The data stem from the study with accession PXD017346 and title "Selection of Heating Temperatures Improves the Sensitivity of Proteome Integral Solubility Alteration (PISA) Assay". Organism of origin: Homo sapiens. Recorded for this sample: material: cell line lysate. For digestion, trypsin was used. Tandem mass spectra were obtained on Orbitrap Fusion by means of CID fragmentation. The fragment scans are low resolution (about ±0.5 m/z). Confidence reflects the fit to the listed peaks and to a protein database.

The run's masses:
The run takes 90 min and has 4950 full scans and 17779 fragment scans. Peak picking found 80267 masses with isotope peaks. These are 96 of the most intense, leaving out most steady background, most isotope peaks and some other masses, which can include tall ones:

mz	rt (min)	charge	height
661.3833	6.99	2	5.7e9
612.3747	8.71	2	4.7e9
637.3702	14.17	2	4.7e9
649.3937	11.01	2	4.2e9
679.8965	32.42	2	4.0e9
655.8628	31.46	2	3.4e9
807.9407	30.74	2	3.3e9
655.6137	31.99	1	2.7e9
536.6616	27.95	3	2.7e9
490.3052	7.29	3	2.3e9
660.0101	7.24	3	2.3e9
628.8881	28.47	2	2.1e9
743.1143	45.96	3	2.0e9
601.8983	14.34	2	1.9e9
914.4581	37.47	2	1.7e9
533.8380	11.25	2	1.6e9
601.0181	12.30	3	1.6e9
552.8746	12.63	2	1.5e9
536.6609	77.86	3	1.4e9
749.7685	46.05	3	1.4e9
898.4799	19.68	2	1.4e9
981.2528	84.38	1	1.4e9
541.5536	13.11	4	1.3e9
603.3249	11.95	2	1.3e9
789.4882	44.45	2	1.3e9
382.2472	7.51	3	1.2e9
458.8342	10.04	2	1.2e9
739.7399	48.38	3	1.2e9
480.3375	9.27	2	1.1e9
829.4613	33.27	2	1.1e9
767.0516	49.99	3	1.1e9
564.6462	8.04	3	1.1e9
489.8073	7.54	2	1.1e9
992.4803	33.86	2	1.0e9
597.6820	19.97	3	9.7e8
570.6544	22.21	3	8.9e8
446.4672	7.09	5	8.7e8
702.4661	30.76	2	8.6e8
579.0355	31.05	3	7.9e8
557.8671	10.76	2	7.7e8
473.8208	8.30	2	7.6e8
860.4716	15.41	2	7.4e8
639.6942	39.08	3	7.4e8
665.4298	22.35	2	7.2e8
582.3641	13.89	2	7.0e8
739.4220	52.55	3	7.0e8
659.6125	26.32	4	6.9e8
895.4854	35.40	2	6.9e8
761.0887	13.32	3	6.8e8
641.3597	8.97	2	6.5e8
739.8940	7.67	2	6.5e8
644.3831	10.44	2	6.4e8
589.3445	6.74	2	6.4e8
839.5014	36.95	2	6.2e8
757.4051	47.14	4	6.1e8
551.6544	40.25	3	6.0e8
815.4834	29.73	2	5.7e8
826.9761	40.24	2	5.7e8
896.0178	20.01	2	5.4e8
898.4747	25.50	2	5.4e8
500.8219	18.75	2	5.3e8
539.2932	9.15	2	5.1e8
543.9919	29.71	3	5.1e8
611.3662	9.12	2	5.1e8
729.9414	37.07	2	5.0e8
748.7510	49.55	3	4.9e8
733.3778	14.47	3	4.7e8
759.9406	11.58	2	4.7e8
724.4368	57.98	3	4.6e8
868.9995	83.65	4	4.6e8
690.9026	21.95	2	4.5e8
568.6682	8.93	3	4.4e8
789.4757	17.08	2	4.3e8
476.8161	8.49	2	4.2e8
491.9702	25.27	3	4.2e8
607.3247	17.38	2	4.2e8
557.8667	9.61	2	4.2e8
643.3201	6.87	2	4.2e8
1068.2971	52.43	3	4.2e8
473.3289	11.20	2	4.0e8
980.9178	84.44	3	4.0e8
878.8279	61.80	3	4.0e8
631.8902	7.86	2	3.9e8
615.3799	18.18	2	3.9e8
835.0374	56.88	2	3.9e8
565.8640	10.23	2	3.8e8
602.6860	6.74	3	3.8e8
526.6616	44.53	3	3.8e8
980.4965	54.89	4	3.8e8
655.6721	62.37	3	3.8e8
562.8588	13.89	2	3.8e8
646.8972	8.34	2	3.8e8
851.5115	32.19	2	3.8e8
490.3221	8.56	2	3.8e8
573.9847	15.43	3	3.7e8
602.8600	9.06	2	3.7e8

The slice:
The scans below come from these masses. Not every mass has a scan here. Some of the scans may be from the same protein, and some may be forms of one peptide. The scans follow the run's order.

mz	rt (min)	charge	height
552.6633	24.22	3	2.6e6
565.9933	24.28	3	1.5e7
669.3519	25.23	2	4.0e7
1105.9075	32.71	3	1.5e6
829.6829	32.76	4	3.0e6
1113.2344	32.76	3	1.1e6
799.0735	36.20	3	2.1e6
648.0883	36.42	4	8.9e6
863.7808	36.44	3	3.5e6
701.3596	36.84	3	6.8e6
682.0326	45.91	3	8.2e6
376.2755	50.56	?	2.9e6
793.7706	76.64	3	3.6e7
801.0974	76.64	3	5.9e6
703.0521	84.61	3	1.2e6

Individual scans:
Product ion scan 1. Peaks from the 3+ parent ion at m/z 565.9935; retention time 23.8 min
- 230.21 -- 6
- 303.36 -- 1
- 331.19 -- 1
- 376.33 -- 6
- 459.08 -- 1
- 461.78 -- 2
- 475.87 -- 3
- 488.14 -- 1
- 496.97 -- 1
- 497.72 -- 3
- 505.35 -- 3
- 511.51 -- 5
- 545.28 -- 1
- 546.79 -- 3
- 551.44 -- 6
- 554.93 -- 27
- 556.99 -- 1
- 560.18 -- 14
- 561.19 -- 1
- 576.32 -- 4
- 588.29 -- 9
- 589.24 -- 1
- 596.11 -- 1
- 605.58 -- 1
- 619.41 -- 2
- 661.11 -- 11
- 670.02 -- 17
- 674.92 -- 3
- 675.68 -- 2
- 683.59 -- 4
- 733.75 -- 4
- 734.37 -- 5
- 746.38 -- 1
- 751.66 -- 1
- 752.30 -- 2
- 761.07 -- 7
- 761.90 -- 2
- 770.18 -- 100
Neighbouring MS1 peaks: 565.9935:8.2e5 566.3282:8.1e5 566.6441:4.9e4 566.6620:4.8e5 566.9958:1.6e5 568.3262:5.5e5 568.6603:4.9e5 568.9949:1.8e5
Annotation: none
Rank 1: unknown

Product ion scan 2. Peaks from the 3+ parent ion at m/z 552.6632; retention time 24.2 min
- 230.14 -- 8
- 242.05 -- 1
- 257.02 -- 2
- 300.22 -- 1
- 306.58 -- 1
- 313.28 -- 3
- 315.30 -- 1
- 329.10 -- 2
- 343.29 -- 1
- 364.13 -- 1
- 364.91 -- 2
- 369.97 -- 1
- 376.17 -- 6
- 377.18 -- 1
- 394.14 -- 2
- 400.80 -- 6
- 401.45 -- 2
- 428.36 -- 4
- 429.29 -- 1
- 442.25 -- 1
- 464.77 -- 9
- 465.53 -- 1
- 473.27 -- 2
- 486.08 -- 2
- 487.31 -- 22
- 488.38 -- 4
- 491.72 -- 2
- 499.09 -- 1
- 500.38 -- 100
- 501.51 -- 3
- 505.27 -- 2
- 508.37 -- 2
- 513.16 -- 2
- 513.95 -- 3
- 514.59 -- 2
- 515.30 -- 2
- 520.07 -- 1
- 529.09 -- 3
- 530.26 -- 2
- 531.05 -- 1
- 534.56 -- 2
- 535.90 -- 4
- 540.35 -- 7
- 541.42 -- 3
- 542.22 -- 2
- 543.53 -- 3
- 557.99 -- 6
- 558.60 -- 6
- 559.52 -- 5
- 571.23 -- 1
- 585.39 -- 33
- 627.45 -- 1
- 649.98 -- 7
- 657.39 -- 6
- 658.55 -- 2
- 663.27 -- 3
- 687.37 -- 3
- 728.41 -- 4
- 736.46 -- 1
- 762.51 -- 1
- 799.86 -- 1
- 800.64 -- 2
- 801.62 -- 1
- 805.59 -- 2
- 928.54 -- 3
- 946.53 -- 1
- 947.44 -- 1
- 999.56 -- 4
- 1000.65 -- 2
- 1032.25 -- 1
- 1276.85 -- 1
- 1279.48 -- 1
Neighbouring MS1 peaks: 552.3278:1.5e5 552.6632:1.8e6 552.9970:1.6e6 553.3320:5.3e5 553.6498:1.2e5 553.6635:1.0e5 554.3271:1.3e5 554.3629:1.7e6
Annotation: 230.14 [b2++], 329.10 [y4++], 364.91 [y5++], 376.17 [y1], 377.18 [y1 isotope], 400.80 [b5++], 464.77 [b6++], 487.31 [y2], 488.38 [y2 isotope], 500.38 [b7++], 540.35 [y3-H2O], 541.42 [y3-H2O isotope], 585.39 [b9++], 657.39 [y4], 658.55 [y4 isotope], 663.27 [y10++], 687.37 [b4], 728.41 [y5], 928.54 [b6], 999.56 [b7], 1000.65 [b7 isotope]
Rank 1: [TMT6plex]-TQEVLQAVAE[Dehydrated]K[TMT6plex]
ID confidence: 90%
Other possibilities: -
Source protein: A-kinase anchor protein 12 (AKAP12, Q02952)

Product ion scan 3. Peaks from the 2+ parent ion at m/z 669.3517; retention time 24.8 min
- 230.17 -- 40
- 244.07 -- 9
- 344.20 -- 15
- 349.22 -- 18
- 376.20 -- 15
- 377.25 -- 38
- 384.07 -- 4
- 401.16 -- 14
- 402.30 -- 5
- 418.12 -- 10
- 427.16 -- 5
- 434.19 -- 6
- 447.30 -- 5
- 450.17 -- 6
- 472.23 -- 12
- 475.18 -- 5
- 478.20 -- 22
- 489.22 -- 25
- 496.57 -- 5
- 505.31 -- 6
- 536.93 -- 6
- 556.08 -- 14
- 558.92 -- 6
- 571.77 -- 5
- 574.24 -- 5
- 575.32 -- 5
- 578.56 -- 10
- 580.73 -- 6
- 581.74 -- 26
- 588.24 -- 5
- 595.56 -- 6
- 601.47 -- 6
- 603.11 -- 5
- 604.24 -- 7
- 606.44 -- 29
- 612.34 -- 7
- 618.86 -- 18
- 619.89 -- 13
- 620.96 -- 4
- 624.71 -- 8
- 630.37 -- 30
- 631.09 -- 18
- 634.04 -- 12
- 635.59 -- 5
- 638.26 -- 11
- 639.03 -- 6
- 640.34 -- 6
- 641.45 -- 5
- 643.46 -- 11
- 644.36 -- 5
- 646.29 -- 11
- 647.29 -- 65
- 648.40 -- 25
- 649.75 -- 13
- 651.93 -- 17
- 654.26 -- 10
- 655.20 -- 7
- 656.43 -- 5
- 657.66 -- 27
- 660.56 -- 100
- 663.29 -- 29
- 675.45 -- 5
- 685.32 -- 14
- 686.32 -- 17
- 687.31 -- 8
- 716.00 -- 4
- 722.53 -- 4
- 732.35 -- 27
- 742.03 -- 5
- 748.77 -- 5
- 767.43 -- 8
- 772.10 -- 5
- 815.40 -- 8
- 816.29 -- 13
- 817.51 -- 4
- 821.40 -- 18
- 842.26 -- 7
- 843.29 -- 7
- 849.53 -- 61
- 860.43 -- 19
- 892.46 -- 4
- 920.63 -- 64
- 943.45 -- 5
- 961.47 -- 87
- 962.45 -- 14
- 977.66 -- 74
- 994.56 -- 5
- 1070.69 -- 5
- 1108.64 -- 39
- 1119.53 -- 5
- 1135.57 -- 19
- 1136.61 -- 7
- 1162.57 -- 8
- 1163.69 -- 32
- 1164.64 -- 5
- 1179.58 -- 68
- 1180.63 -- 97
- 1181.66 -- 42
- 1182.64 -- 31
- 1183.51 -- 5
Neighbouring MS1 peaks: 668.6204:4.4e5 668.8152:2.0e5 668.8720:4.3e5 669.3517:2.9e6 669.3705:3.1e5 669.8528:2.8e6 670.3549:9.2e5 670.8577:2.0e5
Annotation: 344.20 [y2-NH3], 349.22 [a1], 377.25 [b1], 401.16 [y3-NH3], 402.30 [y3-NH3 isotope], 418.12 [y3], 450.17 [a2], 472.23 [y4-NH3 or y8-H2O++], 478.20 [b2], 489.22 [y4], 578.56 [a3], 588.24 [b3-H2O], 606.44 [b3], 646.29 [b4-NH3], 660.56 [prec-H2O++], 663.29 [b4], 675.45 [y5], 732.35 [y6], 849.53 [b5], 860.43 [y7], 892.46 [a6], 920.63 [b6], 943.45 [y8-H2O], 961.47 [y8], 962.45 [y8 isotope], 977.66 [b7], 1163.69 [b8], 1164.64 [b8 isotope]
Rank 1: [TMT6plex]-FTQGWAGWR
ID confidence: 99%
Other possibilities: -
Source protein: A-kinase anchor protein 12 (AKAP12, Q02952)

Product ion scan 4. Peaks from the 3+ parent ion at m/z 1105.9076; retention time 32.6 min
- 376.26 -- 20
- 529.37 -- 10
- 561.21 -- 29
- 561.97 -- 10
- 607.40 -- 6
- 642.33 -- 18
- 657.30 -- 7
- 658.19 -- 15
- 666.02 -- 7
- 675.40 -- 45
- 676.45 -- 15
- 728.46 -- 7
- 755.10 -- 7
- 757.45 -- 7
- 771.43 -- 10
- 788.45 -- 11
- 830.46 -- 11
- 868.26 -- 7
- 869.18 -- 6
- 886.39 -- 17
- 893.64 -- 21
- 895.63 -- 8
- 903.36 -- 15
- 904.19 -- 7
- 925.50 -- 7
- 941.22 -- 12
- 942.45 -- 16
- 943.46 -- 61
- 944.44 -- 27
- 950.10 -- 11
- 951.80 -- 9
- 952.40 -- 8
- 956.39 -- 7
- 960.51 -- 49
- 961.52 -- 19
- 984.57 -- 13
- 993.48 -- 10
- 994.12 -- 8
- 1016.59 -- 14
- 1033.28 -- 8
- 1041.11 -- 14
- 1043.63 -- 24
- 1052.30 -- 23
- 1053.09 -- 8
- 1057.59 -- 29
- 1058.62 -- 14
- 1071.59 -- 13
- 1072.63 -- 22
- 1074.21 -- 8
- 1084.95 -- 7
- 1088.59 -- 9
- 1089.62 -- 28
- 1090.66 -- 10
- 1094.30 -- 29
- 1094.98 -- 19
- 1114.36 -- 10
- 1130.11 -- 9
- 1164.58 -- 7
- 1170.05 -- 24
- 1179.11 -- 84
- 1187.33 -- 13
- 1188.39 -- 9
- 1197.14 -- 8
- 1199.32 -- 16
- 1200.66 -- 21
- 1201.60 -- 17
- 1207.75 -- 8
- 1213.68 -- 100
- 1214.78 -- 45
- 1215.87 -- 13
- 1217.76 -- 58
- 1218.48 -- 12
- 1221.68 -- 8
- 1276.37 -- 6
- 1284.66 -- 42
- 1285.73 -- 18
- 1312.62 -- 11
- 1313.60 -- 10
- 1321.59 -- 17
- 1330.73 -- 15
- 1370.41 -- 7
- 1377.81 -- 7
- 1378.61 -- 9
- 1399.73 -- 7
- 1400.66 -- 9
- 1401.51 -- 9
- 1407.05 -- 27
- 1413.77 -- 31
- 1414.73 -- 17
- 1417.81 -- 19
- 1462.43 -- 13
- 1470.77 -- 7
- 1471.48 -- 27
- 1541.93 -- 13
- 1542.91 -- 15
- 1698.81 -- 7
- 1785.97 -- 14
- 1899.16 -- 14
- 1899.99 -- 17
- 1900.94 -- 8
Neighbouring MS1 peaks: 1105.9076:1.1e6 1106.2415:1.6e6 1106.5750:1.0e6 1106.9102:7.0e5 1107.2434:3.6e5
Annotation: 376.26 [y1], 529.37 [b3], 561.21 [y3], 607.40 [b10++], 642.33 [b4], 657.30 [y4-H2O], 666.02 [y10++], 675.40 [y4], 676.45 [y4 isotope], 771.43 [b13++ or y5-NH3], 788.45 [y5], 830.46 [b6 or y13++], 893.64 [b15++], 903.36 [y6], 904.19 [y6 isotope], 925.50 [b7-H2O], 941.22 [b16-H2O++], 943.46 [b7], 944.44 [b7 isotope], 950.10 [b16++], 960.51 [y7], 961.52 [y7 isotope], 984.57 [b17-H2O++], 993.48 [b17++], 1016.59 [y16++], 1041.11 [b18-H2O++], 1052.30 [y17++], 1057.59 [b8], 1058.62 [b8 isotope], 1071.59 [y8-H2O], 1089.62 [y8], 1090.66 [y8 isotope], 1114.36 [b19++], 1130.11 [y19++], 1187.33 [y20++], 1200.66 [y9-NH3], 1201.60 [y9-NH3 isotope], 1213.68 [b10], 1214.78 [b10 isotope], 1217.76 [y9], 1284.66 [b11], 1285.73 [b11 isotope], 1330.73 [y10], 1399.73 [y11-H2O], 1413.77 [b12], 1414.73 [b12 isotope], 1417.81 [y11], 1470.77 [b26++], 1541.93 [b13], 1542.91 [b13 isotope], 1785.97 [b15]
Rank 1: [TMT6plex]-NGQLSTINGVAEQDELSLQEGDLNGQK[TMT6plex]
ID confidence: 99%
Other possibilities: -
Source protein: A-kinase anchor protein 12 (AKAP12, Q02952)

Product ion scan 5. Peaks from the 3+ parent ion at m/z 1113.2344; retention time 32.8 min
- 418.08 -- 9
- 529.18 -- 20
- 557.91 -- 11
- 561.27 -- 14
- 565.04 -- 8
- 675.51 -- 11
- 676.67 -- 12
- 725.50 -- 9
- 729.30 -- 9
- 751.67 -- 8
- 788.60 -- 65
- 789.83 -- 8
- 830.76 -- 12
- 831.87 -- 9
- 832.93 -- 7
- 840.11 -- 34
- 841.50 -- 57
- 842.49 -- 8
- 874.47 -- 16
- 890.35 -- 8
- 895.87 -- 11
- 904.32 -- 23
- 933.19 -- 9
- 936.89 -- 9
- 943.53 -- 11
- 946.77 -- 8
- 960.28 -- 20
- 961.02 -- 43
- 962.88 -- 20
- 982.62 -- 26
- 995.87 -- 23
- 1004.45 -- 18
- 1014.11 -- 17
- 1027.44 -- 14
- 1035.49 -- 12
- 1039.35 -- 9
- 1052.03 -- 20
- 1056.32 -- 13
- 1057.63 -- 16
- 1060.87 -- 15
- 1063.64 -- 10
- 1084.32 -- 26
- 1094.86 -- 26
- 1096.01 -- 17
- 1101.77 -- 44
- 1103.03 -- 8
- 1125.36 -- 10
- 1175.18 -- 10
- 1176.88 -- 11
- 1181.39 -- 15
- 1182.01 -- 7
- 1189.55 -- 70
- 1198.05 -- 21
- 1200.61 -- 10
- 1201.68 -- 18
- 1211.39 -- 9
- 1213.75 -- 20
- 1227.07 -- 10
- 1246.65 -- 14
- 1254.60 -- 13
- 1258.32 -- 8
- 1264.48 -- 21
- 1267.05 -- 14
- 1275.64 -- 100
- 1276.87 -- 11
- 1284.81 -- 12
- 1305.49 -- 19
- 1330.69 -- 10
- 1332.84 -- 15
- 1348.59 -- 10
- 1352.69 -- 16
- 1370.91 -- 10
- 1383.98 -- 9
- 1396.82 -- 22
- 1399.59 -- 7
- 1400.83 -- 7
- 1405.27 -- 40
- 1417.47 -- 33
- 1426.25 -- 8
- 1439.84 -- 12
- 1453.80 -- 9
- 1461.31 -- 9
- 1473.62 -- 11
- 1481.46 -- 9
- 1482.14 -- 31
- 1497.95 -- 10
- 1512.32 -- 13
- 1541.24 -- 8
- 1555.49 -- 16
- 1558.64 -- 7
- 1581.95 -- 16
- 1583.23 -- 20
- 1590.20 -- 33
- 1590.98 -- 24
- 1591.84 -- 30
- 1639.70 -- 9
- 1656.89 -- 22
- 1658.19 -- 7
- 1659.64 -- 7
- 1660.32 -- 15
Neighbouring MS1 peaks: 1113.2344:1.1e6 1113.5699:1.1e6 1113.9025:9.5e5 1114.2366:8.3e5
Annotation: none
Rank 1: no peptide assigned

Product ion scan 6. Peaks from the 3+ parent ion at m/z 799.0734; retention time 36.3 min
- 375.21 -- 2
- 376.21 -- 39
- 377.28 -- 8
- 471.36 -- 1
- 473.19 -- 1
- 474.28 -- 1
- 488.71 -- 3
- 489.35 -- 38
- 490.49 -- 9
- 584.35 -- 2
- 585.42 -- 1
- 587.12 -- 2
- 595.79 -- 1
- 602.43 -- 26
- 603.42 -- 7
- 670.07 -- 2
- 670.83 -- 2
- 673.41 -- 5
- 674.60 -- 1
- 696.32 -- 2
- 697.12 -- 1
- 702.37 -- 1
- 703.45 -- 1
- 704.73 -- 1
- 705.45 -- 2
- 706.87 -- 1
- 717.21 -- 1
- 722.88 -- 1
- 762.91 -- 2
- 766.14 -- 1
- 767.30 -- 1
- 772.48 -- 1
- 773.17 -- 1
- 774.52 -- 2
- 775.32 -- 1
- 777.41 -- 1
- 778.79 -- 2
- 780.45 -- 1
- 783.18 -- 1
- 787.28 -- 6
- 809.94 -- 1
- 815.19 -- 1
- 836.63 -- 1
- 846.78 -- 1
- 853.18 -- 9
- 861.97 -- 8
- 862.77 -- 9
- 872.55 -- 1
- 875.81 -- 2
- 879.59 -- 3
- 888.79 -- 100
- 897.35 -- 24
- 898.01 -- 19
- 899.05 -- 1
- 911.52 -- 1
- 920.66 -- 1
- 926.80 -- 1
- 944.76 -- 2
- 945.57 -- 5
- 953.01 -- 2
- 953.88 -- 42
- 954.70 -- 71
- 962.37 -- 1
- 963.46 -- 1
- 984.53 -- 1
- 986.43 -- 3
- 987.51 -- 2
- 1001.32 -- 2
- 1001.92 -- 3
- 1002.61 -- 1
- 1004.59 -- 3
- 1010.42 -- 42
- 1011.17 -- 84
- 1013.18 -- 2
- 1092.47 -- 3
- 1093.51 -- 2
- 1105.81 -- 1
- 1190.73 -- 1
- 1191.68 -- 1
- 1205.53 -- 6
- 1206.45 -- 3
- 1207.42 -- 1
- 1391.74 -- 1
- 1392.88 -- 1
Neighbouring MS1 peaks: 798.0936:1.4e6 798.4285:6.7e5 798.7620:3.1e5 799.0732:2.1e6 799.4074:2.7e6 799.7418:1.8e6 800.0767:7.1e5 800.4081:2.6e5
Annotation: 376.21 [y1], 377.28 [y1 isotope], 489.35 [y2], 490.49 [y2 isotope], 602.43 [y3], 673.41 [y4], 674.60 [y4 isotope], 853.18 [b14-H2O++], 861.97 [b14++], 897.35 [b15++], 953.88 [b16++], 1010.42 [b17++], 1092.47 [b9], 1093.51 [b9 isotope], 1205.53 [b10], 1206.45 [b10 isotope]
Rank 1: [TMT6plex]-GTGQSDDSDIWDDTALIK[TMT6plex]
ID confidence: 99%
Other possibilities: -
Source protein: Survival motor neuron protein (SMN1, Q16637)

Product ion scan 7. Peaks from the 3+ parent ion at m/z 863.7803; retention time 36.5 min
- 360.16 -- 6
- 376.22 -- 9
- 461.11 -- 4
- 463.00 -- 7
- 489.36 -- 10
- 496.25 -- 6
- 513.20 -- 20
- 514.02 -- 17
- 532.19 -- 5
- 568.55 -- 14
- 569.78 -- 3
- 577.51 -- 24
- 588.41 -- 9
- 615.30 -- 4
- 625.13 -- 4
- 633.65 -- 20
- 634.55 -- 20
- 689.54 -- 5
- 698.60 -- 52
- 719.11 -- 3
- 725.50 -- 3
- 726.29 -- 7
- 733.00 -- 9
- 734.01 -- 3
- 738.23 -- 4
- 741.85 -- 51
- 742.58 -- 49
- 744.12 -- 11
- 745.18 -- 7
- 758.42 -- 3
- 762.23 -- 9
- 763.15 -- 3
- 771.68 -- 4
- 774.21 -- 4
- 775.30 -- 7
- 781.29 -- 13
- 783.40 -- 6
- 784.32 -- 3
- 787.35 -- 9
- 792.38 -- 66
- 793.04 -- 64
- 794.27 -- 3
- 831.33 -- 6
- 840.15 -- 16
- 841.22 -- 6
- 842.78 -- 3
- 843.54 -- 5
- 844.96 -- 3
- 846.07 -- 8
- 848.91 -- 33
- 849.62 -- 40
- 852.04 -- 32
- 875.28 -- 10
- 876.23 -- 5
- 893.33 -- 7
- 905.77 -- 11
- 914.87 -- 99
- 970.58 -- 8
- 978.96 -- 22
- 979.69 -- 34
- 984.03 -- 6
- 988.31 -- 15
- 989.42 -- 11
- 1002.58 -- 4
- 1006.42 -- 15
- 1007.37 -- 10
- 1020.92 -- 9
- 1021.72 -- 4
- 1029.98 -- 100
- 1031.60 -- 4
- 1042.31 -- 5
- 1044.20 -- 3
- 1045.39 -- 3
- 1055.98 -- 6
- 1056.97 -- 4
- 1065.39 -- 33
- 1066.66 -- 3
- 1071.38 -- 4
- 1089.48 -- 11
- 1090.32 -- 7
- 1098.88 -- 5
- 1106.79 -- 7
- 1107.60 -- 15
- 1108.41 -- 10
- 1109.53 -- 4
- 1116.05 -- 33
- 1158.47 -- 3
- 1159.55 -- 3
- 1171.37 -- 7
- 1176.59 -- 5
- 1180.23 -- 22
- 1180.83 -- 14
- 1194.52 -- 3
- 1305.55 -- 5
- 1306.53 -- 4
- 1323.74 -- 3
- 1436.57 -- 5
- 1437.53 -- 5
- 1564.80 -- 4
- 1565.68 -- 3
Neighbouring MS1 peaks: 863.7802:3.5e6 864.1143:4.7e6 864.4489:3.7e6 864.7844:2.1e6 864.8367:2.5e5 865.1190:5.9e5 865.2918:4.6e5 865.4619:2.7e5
Annotation: 360.16 [b3], 376.22 [y1], 489.36 [y2], 532.19 [b5], 577.51 [y8++], 588.41 [y3], 698.60 [y10++], 719.11 [b13++], 725.50 [y4], 733.00 [y11-H2O++], 741.85 [y11++], 762.23 [b7], 763.15 [b7 isotope], 787.35 [y19+++], 792.38 [y12++], 840.15 [y13-H2O++], 848.91 [y13++], 893.33 [b8], 905.77 [y14-H2O++], 914.87 [y14++], 978.96 [y15++], 1006.42 [b9], 1007.37 [b9 isotope], 1020.92 [y16-H2O++], 1029.98 [y16++], 1065.39 [y17++], 1089.48 [b10-H2O], 1090.32 [b10-H2O isotope], 1107.60 [b10 or b20++], 1116.05 [y18++], 1176.59 [b11-H2O], 1180.23 [y19++], 1194.52 [b11], 1323.74 [b12], 1564.80 [b14], 1565.68 [b14 isotope]
Rank 1: TEETATEMLTSELQTQAHVIK[TMT6plex]
ID confidence: 99%
Other possibilities: -
Source protein: A-kinase anchor protein 12 (AKAP12, Q02952)

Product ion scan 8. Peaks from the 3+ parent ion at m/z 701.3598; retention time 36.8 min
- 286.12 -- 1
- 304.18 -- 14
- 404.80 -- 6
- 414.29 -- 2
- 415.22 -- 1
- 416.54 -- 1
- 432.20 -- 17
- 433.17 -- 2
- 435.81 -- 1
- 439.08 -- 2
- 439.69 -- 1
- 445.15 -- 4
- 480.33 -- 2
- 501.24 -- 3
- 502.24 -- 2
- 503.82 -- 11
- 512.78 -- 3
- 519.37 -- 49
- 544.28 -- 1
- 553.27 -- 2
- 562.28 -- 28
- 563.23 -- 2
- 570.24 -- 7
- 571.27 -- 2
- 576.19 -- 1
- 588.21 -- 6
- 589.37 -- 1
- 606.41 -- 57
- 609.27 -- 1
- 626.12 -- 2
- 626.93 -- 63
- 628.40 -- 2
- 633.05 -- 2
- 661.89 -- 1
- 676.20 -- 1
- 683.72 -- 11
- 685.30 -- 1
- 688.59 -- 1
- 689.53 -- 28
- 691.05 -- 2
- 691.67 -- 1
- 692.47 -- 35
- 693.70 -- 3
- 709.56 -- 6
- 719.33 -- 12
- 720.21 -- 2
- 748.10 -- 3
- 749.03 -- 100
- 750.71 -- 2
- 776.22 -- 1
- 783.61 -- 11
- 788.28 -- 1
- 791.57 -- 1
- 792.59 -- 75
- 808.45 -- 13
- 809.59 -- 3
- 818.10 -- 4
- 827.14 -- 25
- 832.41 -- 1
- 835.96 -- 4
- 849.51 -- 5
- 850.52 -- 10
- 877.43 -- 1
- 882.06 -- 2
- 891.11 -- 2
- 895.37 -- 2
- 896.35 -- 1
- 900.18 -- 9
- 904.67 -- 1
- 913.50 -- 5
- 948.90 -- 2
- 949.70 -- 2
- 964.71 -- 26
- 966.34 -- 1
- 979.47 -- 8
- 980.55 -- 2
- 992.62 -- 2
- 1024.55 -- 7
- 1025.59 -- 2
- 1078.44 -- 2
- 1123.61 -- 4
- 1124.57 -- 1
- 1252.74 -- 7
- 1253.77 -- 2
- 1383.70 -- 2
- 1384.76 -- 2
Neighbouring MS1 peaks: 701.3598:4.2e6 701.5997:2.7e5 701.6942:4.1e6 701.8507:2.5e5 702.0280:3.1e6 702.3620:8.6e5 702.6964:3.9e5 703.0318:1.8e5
Annotation: 304.18 [y2], 414.29 [y3-H2O], 432.20 [y3], 433.17 [y3 isotope], 501.24 [y4-H2O], 503.82 [b8-H2O++], 512.78 [b8++], 519.37 [y4], 562.28 [b9++], 588.21 [y5-H2O], 589.37 [y5-H2O isotope], 606.41 [y5], 626.93 [b10++], 683.72 [b11-H2O++], 692.47 [b11++], 709.56 [b5], 719.33 [y6], 720.21 [y6 isotope], 749.03 [b12++], 783.61 [b13-H2O++], 792.59 [b13++], 808.45 [b6], 809.59 [b6 isotope], 827.14 [b14-H2O++], 835.96 [b14++], 850.52 [y7], 900.18 [b15++], 964.71 [b16++], 979.47 [y8], 980.55 [y8 isotope], 1024.55 [b8], 1025.59 [b8 isotope], 1078.44 [y9], 1123.61 [b9], 1124.57 [b9 isotope], 1252.74 [b10], 1253.77 [b10 isotope], 1383.70 [b11], 1384.76 [b11 isotope]
Rank 1: [TMT6plex]-PPEGVVSEVEMLSSQER
ID confidence: 99%
Other possibilities: -
Source protein: A-kinase anchor protein 12 (AKAP12, Q02952)

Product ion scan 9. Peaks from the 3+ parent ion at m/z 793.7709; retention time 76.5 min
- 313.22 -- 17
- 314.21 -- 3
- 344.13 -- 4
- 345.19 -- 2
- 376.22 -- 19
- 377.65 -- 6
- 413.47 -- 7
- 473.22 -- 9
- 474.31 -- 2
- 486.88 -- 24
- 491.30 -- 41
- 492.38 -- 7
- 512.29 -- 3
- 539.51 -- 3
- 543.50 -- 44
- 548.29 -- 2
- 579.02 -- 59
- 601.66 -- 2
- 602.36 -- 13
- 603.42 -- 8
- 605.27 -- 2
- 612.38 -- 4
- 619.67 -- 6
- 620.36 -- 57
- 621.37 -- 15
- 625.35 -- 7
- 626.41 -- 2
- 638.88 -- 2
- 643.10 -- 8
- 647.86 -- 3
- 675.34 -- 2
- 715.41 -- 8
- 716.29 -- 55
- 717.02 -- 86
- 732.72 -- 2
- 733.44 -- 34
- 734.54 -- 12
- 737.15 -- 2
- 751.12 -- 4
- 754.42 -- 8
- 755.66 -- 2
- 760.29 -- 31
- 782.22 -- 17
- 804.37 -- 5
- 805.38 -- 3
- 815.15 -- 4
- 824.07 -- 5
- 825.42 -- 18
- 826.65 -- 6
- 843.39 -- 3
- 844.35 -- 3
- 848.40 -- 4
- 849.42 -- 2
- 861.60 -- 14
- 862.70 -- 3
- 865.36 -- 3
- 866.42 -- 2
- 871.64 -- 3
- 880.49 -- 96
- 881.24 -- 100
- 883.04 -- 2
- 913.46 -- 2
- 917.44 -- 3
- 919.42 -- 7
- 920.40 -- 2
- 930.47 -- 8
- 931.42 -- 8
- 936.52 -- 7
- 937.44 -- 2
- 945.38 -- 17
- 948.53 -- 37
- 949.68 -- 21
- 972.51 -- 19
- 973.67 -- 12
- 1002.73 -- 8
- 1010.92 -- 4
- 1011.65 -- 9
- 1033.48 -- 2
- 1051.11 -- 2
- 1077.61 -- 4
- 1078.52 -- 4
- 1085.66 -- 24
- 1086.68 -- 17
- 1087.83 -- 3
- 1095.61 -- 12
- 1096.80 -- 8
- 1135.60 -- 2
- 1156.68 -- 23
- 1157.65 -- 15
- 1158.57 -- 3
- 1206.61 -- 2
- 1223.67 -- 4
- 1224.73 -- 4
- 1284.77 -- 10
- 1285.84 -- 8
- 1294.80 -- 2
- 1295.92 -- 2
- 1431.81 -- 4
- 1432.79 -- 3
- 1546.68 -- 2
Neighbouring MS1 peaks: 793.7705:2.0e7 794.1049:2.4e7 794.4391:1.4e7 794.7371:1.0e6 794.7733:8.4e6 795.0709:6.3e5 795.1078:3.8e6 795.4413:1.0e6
Annotation: 313.22 [b4++], 344.13 [b1], 376.22 [y1], 473.22 [y2-H2O], 474.31 [y2-H2O isotope], 486.88 [b7++], 491.30 [y2], 492.38 [y2 isotope], 512.29 [b3], 543.50 [b8++], 548.29 [y7++], 579.02 [b9++], 602.36 [y3-H2O], 612.38 [y8++], 620.36 [y3], 621.37 [y3 isotope], 625.35 [b4], 626.41 [b4 isotope], 647.86 [y9++], 715.41 [y4-H2O], 716.29 [b11++], 733.44 [y4], 734.54 [y4 isotope], 754.42 [b5], 760.29 [b12++], 824.07 [b13++], 825.42 [b6], 843.39 [y5-H2O], 861.60 [y5], 862.70 [y5 isotope], 880.49 [b14++], 930.47 [y6-H2O], 931.42 [y6-NH3], 945.38 [b15++], 948.53 [y6], 949.68 [y6 isotope], 972.51 [b7], 973.67 [b7 isotope], 1077.61 [y7-H2O], 1085.66 [b8], 1086.68 [b8 isotope], 1095.61 [y7], 1096.80 [y7 isotope], 1156.68 [b9], 1157.65 [b9 isotope], 1206.61 [y8-NH3], 1223.67 [y8], 1224.73 [y8 isotope], 1284.77 [b10], 1285.84 [b10 isotope], 1294.80 [y9], 1295.92 [y9 isotope], 1431.81 [b11], 1432.79 [b11 isotope]
Rank 1: [TMT6plex]-NPALEAFLAQFSQLEDK[TMT6plex]
ID confidence: 99%
Other possibilities: -
Source protein: Torsin-1A-interacting protein 2 (TOR1AIP2, Q8NFQ8)

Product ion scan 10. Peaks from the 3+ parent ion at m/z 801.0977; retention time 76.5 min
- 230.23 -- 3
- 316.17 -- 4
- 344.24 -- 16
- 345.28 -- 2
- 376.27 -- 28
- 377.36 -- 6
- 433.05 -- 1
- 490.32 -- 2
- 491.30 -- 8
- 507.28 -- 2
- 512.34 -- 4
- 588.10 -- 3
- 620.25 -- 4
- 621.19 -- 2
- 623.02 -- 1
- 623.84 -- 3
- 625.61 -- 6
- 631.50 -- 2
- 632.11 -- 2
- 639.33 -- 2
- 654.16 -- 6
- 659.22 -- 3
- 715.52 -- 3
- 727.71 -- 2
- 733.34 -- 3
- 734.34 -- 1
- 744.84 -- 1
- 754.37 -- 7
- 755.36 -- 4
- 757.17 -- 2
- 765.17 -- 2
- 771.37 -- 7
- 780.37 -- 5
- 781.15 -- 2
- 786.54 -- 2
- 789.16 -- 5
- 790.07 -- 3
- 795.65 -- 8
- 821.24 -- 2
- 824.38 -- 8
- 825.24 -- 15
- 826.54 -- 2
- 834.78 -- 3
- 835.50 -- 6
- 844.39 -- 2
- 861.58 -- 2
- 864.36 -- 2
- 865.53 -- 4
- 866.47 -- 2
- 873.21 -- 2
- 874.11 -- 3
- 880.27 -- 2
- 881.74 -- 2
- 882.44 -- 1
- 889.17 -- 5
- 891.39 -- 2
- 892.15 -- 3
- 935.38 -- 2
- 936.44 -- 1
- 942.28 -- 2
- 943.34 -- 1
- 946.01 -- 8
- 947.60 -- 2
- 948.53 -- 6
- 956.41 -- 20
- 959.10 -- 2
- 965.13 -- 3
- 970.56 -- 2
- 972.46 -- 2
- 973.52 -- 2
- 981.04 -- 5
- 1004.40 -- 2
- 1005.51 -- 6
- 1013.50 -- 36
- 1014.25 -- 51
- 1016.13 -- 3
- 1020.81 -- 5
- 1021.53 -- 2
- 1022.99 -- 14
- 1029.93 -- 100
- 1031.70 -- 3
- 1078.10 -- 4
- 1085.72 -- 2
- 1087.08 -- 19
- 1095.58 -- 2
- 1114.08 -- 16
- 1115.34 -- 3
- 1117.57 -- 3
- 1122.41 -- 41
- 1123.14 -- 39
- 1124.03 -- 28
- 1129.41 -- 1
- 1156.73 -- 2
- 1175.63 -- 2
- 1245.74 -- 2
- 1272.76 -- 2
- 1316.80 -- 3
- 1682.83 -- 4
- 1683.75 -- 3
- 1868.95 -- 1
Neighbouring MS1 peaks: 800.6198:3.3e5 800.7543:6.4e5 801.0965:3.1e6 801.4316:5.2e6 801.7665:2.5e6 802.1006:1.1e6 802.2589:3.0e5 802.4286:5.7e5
Annotation: none
Rank 1: unassigned

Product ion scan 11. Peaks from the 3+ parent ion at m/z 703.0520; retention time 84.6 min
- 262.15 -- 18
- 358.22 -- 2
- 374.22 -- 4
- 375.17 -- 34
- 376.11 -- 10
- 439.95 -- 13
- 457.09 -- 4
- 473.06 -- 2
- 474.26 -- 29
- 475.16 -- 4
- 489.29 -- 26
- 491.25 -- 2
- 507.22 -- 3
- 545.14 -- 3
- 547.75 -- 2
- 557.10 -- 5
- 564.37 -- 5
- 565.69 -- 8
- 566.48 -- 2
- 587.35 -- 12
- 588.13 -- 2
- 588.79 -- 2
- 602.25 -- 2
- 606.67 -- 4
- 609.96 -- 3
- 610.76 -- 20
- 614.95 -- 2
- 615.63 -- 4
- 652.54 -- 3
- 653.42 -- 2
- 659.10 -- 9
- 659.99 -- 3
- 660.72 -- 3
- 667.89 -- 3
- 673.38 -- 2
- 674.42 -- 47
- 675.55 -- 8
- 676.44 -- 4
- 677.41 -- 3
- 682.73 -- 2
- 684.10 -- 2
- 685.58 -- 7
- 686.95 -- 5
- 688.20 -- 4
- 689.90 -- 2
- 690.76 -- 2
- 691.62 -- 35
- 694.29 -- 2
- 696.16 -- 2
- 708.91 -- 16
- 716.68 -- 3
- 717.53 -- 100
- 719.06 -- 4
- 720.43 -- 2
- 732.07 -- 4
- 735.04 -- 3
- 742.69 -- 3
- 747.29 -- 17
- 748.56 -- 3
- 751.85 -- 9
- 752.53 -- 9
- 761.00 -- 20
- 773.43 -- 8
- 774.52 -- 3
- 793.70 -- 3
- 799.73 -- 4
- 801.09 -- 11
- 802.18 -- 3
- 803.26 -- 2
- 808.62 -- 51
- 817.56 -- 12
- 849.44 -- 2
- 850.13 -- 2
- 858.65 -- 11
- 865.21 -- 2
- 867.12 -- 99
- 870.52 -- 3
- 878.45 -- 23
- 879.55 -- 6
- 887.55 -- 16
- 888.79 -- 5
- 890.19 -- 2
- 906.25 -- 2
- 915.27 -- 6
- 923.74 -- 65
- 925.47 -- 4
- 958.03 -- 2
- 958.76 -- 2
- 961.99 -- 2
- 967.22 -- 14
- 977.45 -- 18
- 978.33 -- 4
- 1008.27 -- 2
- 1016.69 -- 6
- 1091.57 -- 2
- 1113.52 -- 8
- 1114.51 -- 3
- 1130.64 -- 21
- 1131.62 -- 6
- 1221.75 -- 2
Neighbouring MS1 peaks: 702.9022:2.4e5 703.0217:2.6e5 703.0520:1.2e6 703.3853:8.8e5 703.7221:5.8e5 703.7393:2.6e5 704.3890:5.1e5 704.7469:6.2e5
Annotation: 262.15 [y2], 375.17 [y3], 376.11 [y3 isotope], 439.95 [b6++], 474.26 [y4], 475.16 [y4 isotope], 489.29 [b7++], 565.69 [y10++], 587.35 [y5], 610.76 [b9++], 659.10 [b10-H2O++], 667.89 [b10++], 674.42 [y6], 675.55 [y6 isotope], 717.53 [b11++], 747.29 [b5], 751.85 [b12-H2O++], 761.00 [b12++], 773.43 [y7], 774.52 [y7 isotope], 808.62 [b13-H2O++], 817.56 [b13++], 867.12 [b14++], 878.45 [b6], 879.55 [b6 isotope], 887.55 [y8], 923.74 [b15++], 967.22 [b16++], 977.45 [b7], 978.33 [b7 isotope], 1016.69 [y9], 1091.57 [b8], 1113.52 [y10-NH3], 1114.51 [y10-NH3 isotope], 1130.64 [y10], 1131.62 [y10 isotope]
Rank 1: [TMT6plex]-AFVEAMVNENVSLVISR
ID confidence: 99%
Other possibilities: -
Source protein: COP9 signalosome complex subunit 4 (COPS4, Q9BT78)

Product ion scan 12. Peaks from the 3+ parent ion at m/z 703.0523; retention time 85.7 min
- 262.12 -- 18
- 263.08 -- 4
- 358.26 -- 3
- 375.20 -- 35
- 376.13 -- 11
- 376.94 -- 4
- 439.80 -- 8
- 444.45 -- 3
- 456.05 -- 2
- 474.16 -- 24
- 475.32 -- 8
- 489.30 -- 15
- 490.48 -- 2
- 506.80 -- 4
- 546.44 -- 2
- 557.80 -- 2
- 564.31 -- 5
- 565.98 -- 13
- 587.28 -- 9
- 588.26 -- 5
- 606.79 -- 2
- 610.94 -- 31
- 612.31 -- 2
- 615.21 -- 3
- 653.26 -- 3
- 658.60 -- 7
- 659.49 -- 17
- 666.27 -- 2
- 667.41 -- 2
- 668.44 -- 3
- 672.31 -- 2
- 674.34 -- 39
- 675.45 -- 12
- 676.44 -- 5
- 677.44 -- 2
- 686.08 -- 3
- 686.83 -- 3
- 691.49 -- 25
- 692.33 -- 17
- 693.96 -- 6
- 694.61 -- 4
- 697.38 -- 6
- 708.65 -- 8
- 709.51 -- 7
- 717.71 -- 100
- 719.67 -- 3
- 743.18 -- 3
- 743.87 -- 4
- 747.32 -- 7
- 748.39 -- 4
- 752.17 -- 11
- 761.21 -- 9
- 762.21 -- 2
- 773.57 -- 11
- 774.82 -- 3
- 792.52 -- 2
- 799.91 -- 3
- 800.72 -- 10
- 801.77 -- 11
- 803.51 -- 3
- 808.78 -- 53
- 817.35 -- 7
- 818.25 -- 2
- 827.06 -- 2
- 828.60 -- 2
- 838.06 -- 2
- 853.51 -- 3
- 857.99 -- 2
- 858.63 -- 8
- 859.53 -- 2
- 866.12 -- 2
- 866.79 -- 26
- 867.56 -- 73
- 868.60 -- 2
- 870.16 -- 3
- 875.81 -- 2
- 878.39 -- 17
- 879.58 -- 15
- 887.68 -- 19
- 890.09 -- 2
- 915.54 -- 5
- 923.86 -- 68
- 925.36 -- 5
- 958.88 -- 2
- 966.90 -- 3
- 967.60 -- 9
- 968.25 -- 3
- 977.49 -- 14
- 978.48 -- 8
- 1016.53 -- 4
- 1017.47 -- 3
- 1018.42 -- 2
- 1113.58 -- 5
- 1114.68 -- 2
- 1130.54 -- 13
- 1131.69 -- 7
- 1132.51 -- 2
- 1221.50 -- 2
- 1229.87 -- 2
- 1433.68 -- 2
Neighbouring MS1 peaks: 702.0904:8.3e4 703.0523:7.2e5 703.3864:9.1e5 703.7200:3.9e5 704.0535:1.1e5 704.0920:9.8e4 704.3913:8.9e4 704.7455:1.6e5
The same precursor as scan 11. Shared peaks include that scan's y3, y4, y5, y6, y7, y9, y10 and y10++.
Annotation: 262.12 [y2], 358.26 [y3-NH3], 375.20 [y3], 376.13 [y3 isotope], 439.80 [b6++], 444.45 [y8++], 474.16 [y4], 475.32 [y4 isotope], 489.30 [b7++], 546.44 [b8++], 565.98 [y10++], 587.28 [y5], 610.94 [b9++], 615.21 [y11++], 674.34 [y6], 675.45 [y6 isotope], 717.71 [b11++], 747.32 [b5], 748.39 [b5 isotope], 761.21 [b12++], 773.57 [y7], 817.35 [b13++], 857.99 [b14-H2O++], 866.79 [b14++], 878.39 [b6], 923.86 [b15++], 977.49 [b7], 978.48 [b7 isotope], 1016.53 [y9], 1017.47 [y9 isotope], 1113.58 [y10-NH3], 1114.68 [y10-NH3 isotope], 1130.54 [y10], 1131.69 [y10 isotope], 1433.68 [b11]
Rank 1: [TMT6plex]-AFVEAMVNENVSLVISR
ID confidence: 99%
Other possibilities: -
Source protein: COP9 signalosome complex subunit 4 (COPS4, Q9BT78)

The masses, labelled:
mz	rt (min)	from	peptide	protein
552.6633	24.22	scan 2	[TMT6plex]-TQEVLQAVAE[Dehydrated]K[TMT6plex]	AKAP12
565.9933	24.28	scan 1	unknown	-
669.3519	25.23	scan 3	[TMT6plex]-FTQGWAGWR	AKAP12
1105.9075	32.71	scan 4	[TMT6plex]-NGQLSTINGVAEQDELSLQEGDLNGQK[TMT6plex]	AKAP12
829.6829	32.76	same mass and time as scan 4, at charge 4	[TMT6plex]-NGQLSTINGVAEQDELSLQEGDLNGQK[TMT6plex]	AKAP12
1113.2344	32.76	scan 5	unknown	-
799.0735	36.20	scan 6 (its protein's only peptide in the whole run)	[TMT6plex]-GTGQSDDSDIWDDTALIK[TMT6plex]	SMN1 (rests on one peptide)
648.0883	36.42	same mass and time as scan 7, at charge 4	TEETATEMLTSELQTQAHVIK[TMT6plex]	AKAP12
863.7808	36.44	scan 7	TEETATEMLTSELQTQAHVIK[TMT6plex]	AKAP12
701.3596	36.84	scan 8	[TMT6plex]-PPEGVVSEVEMLSSQER	AKAP12
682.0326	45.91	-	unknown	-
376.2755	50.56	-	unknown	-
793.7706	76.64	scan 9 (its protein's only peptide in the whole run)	[TMT6plex]-NPALEAFLAQFSQLEDK[TMT6plex]	TOR1AIP2 (rests on one peptide)
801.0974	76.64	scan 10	unknown	-
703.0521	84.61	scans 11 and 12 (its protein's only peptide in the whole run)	[TMT6plex]-AFVEAMVNENVSLVISR	COPS4 (rests on one peptide)

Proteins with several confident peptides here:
- Scans 2, 3, 4, 7 and 8: 5 peptides of A-kinase anchor protein 12 (AKAP12, Q02952). These scans cover residues 59-85, 300-308, 492-508, 1039-1049 and 1564-1584 of its 1782 residues.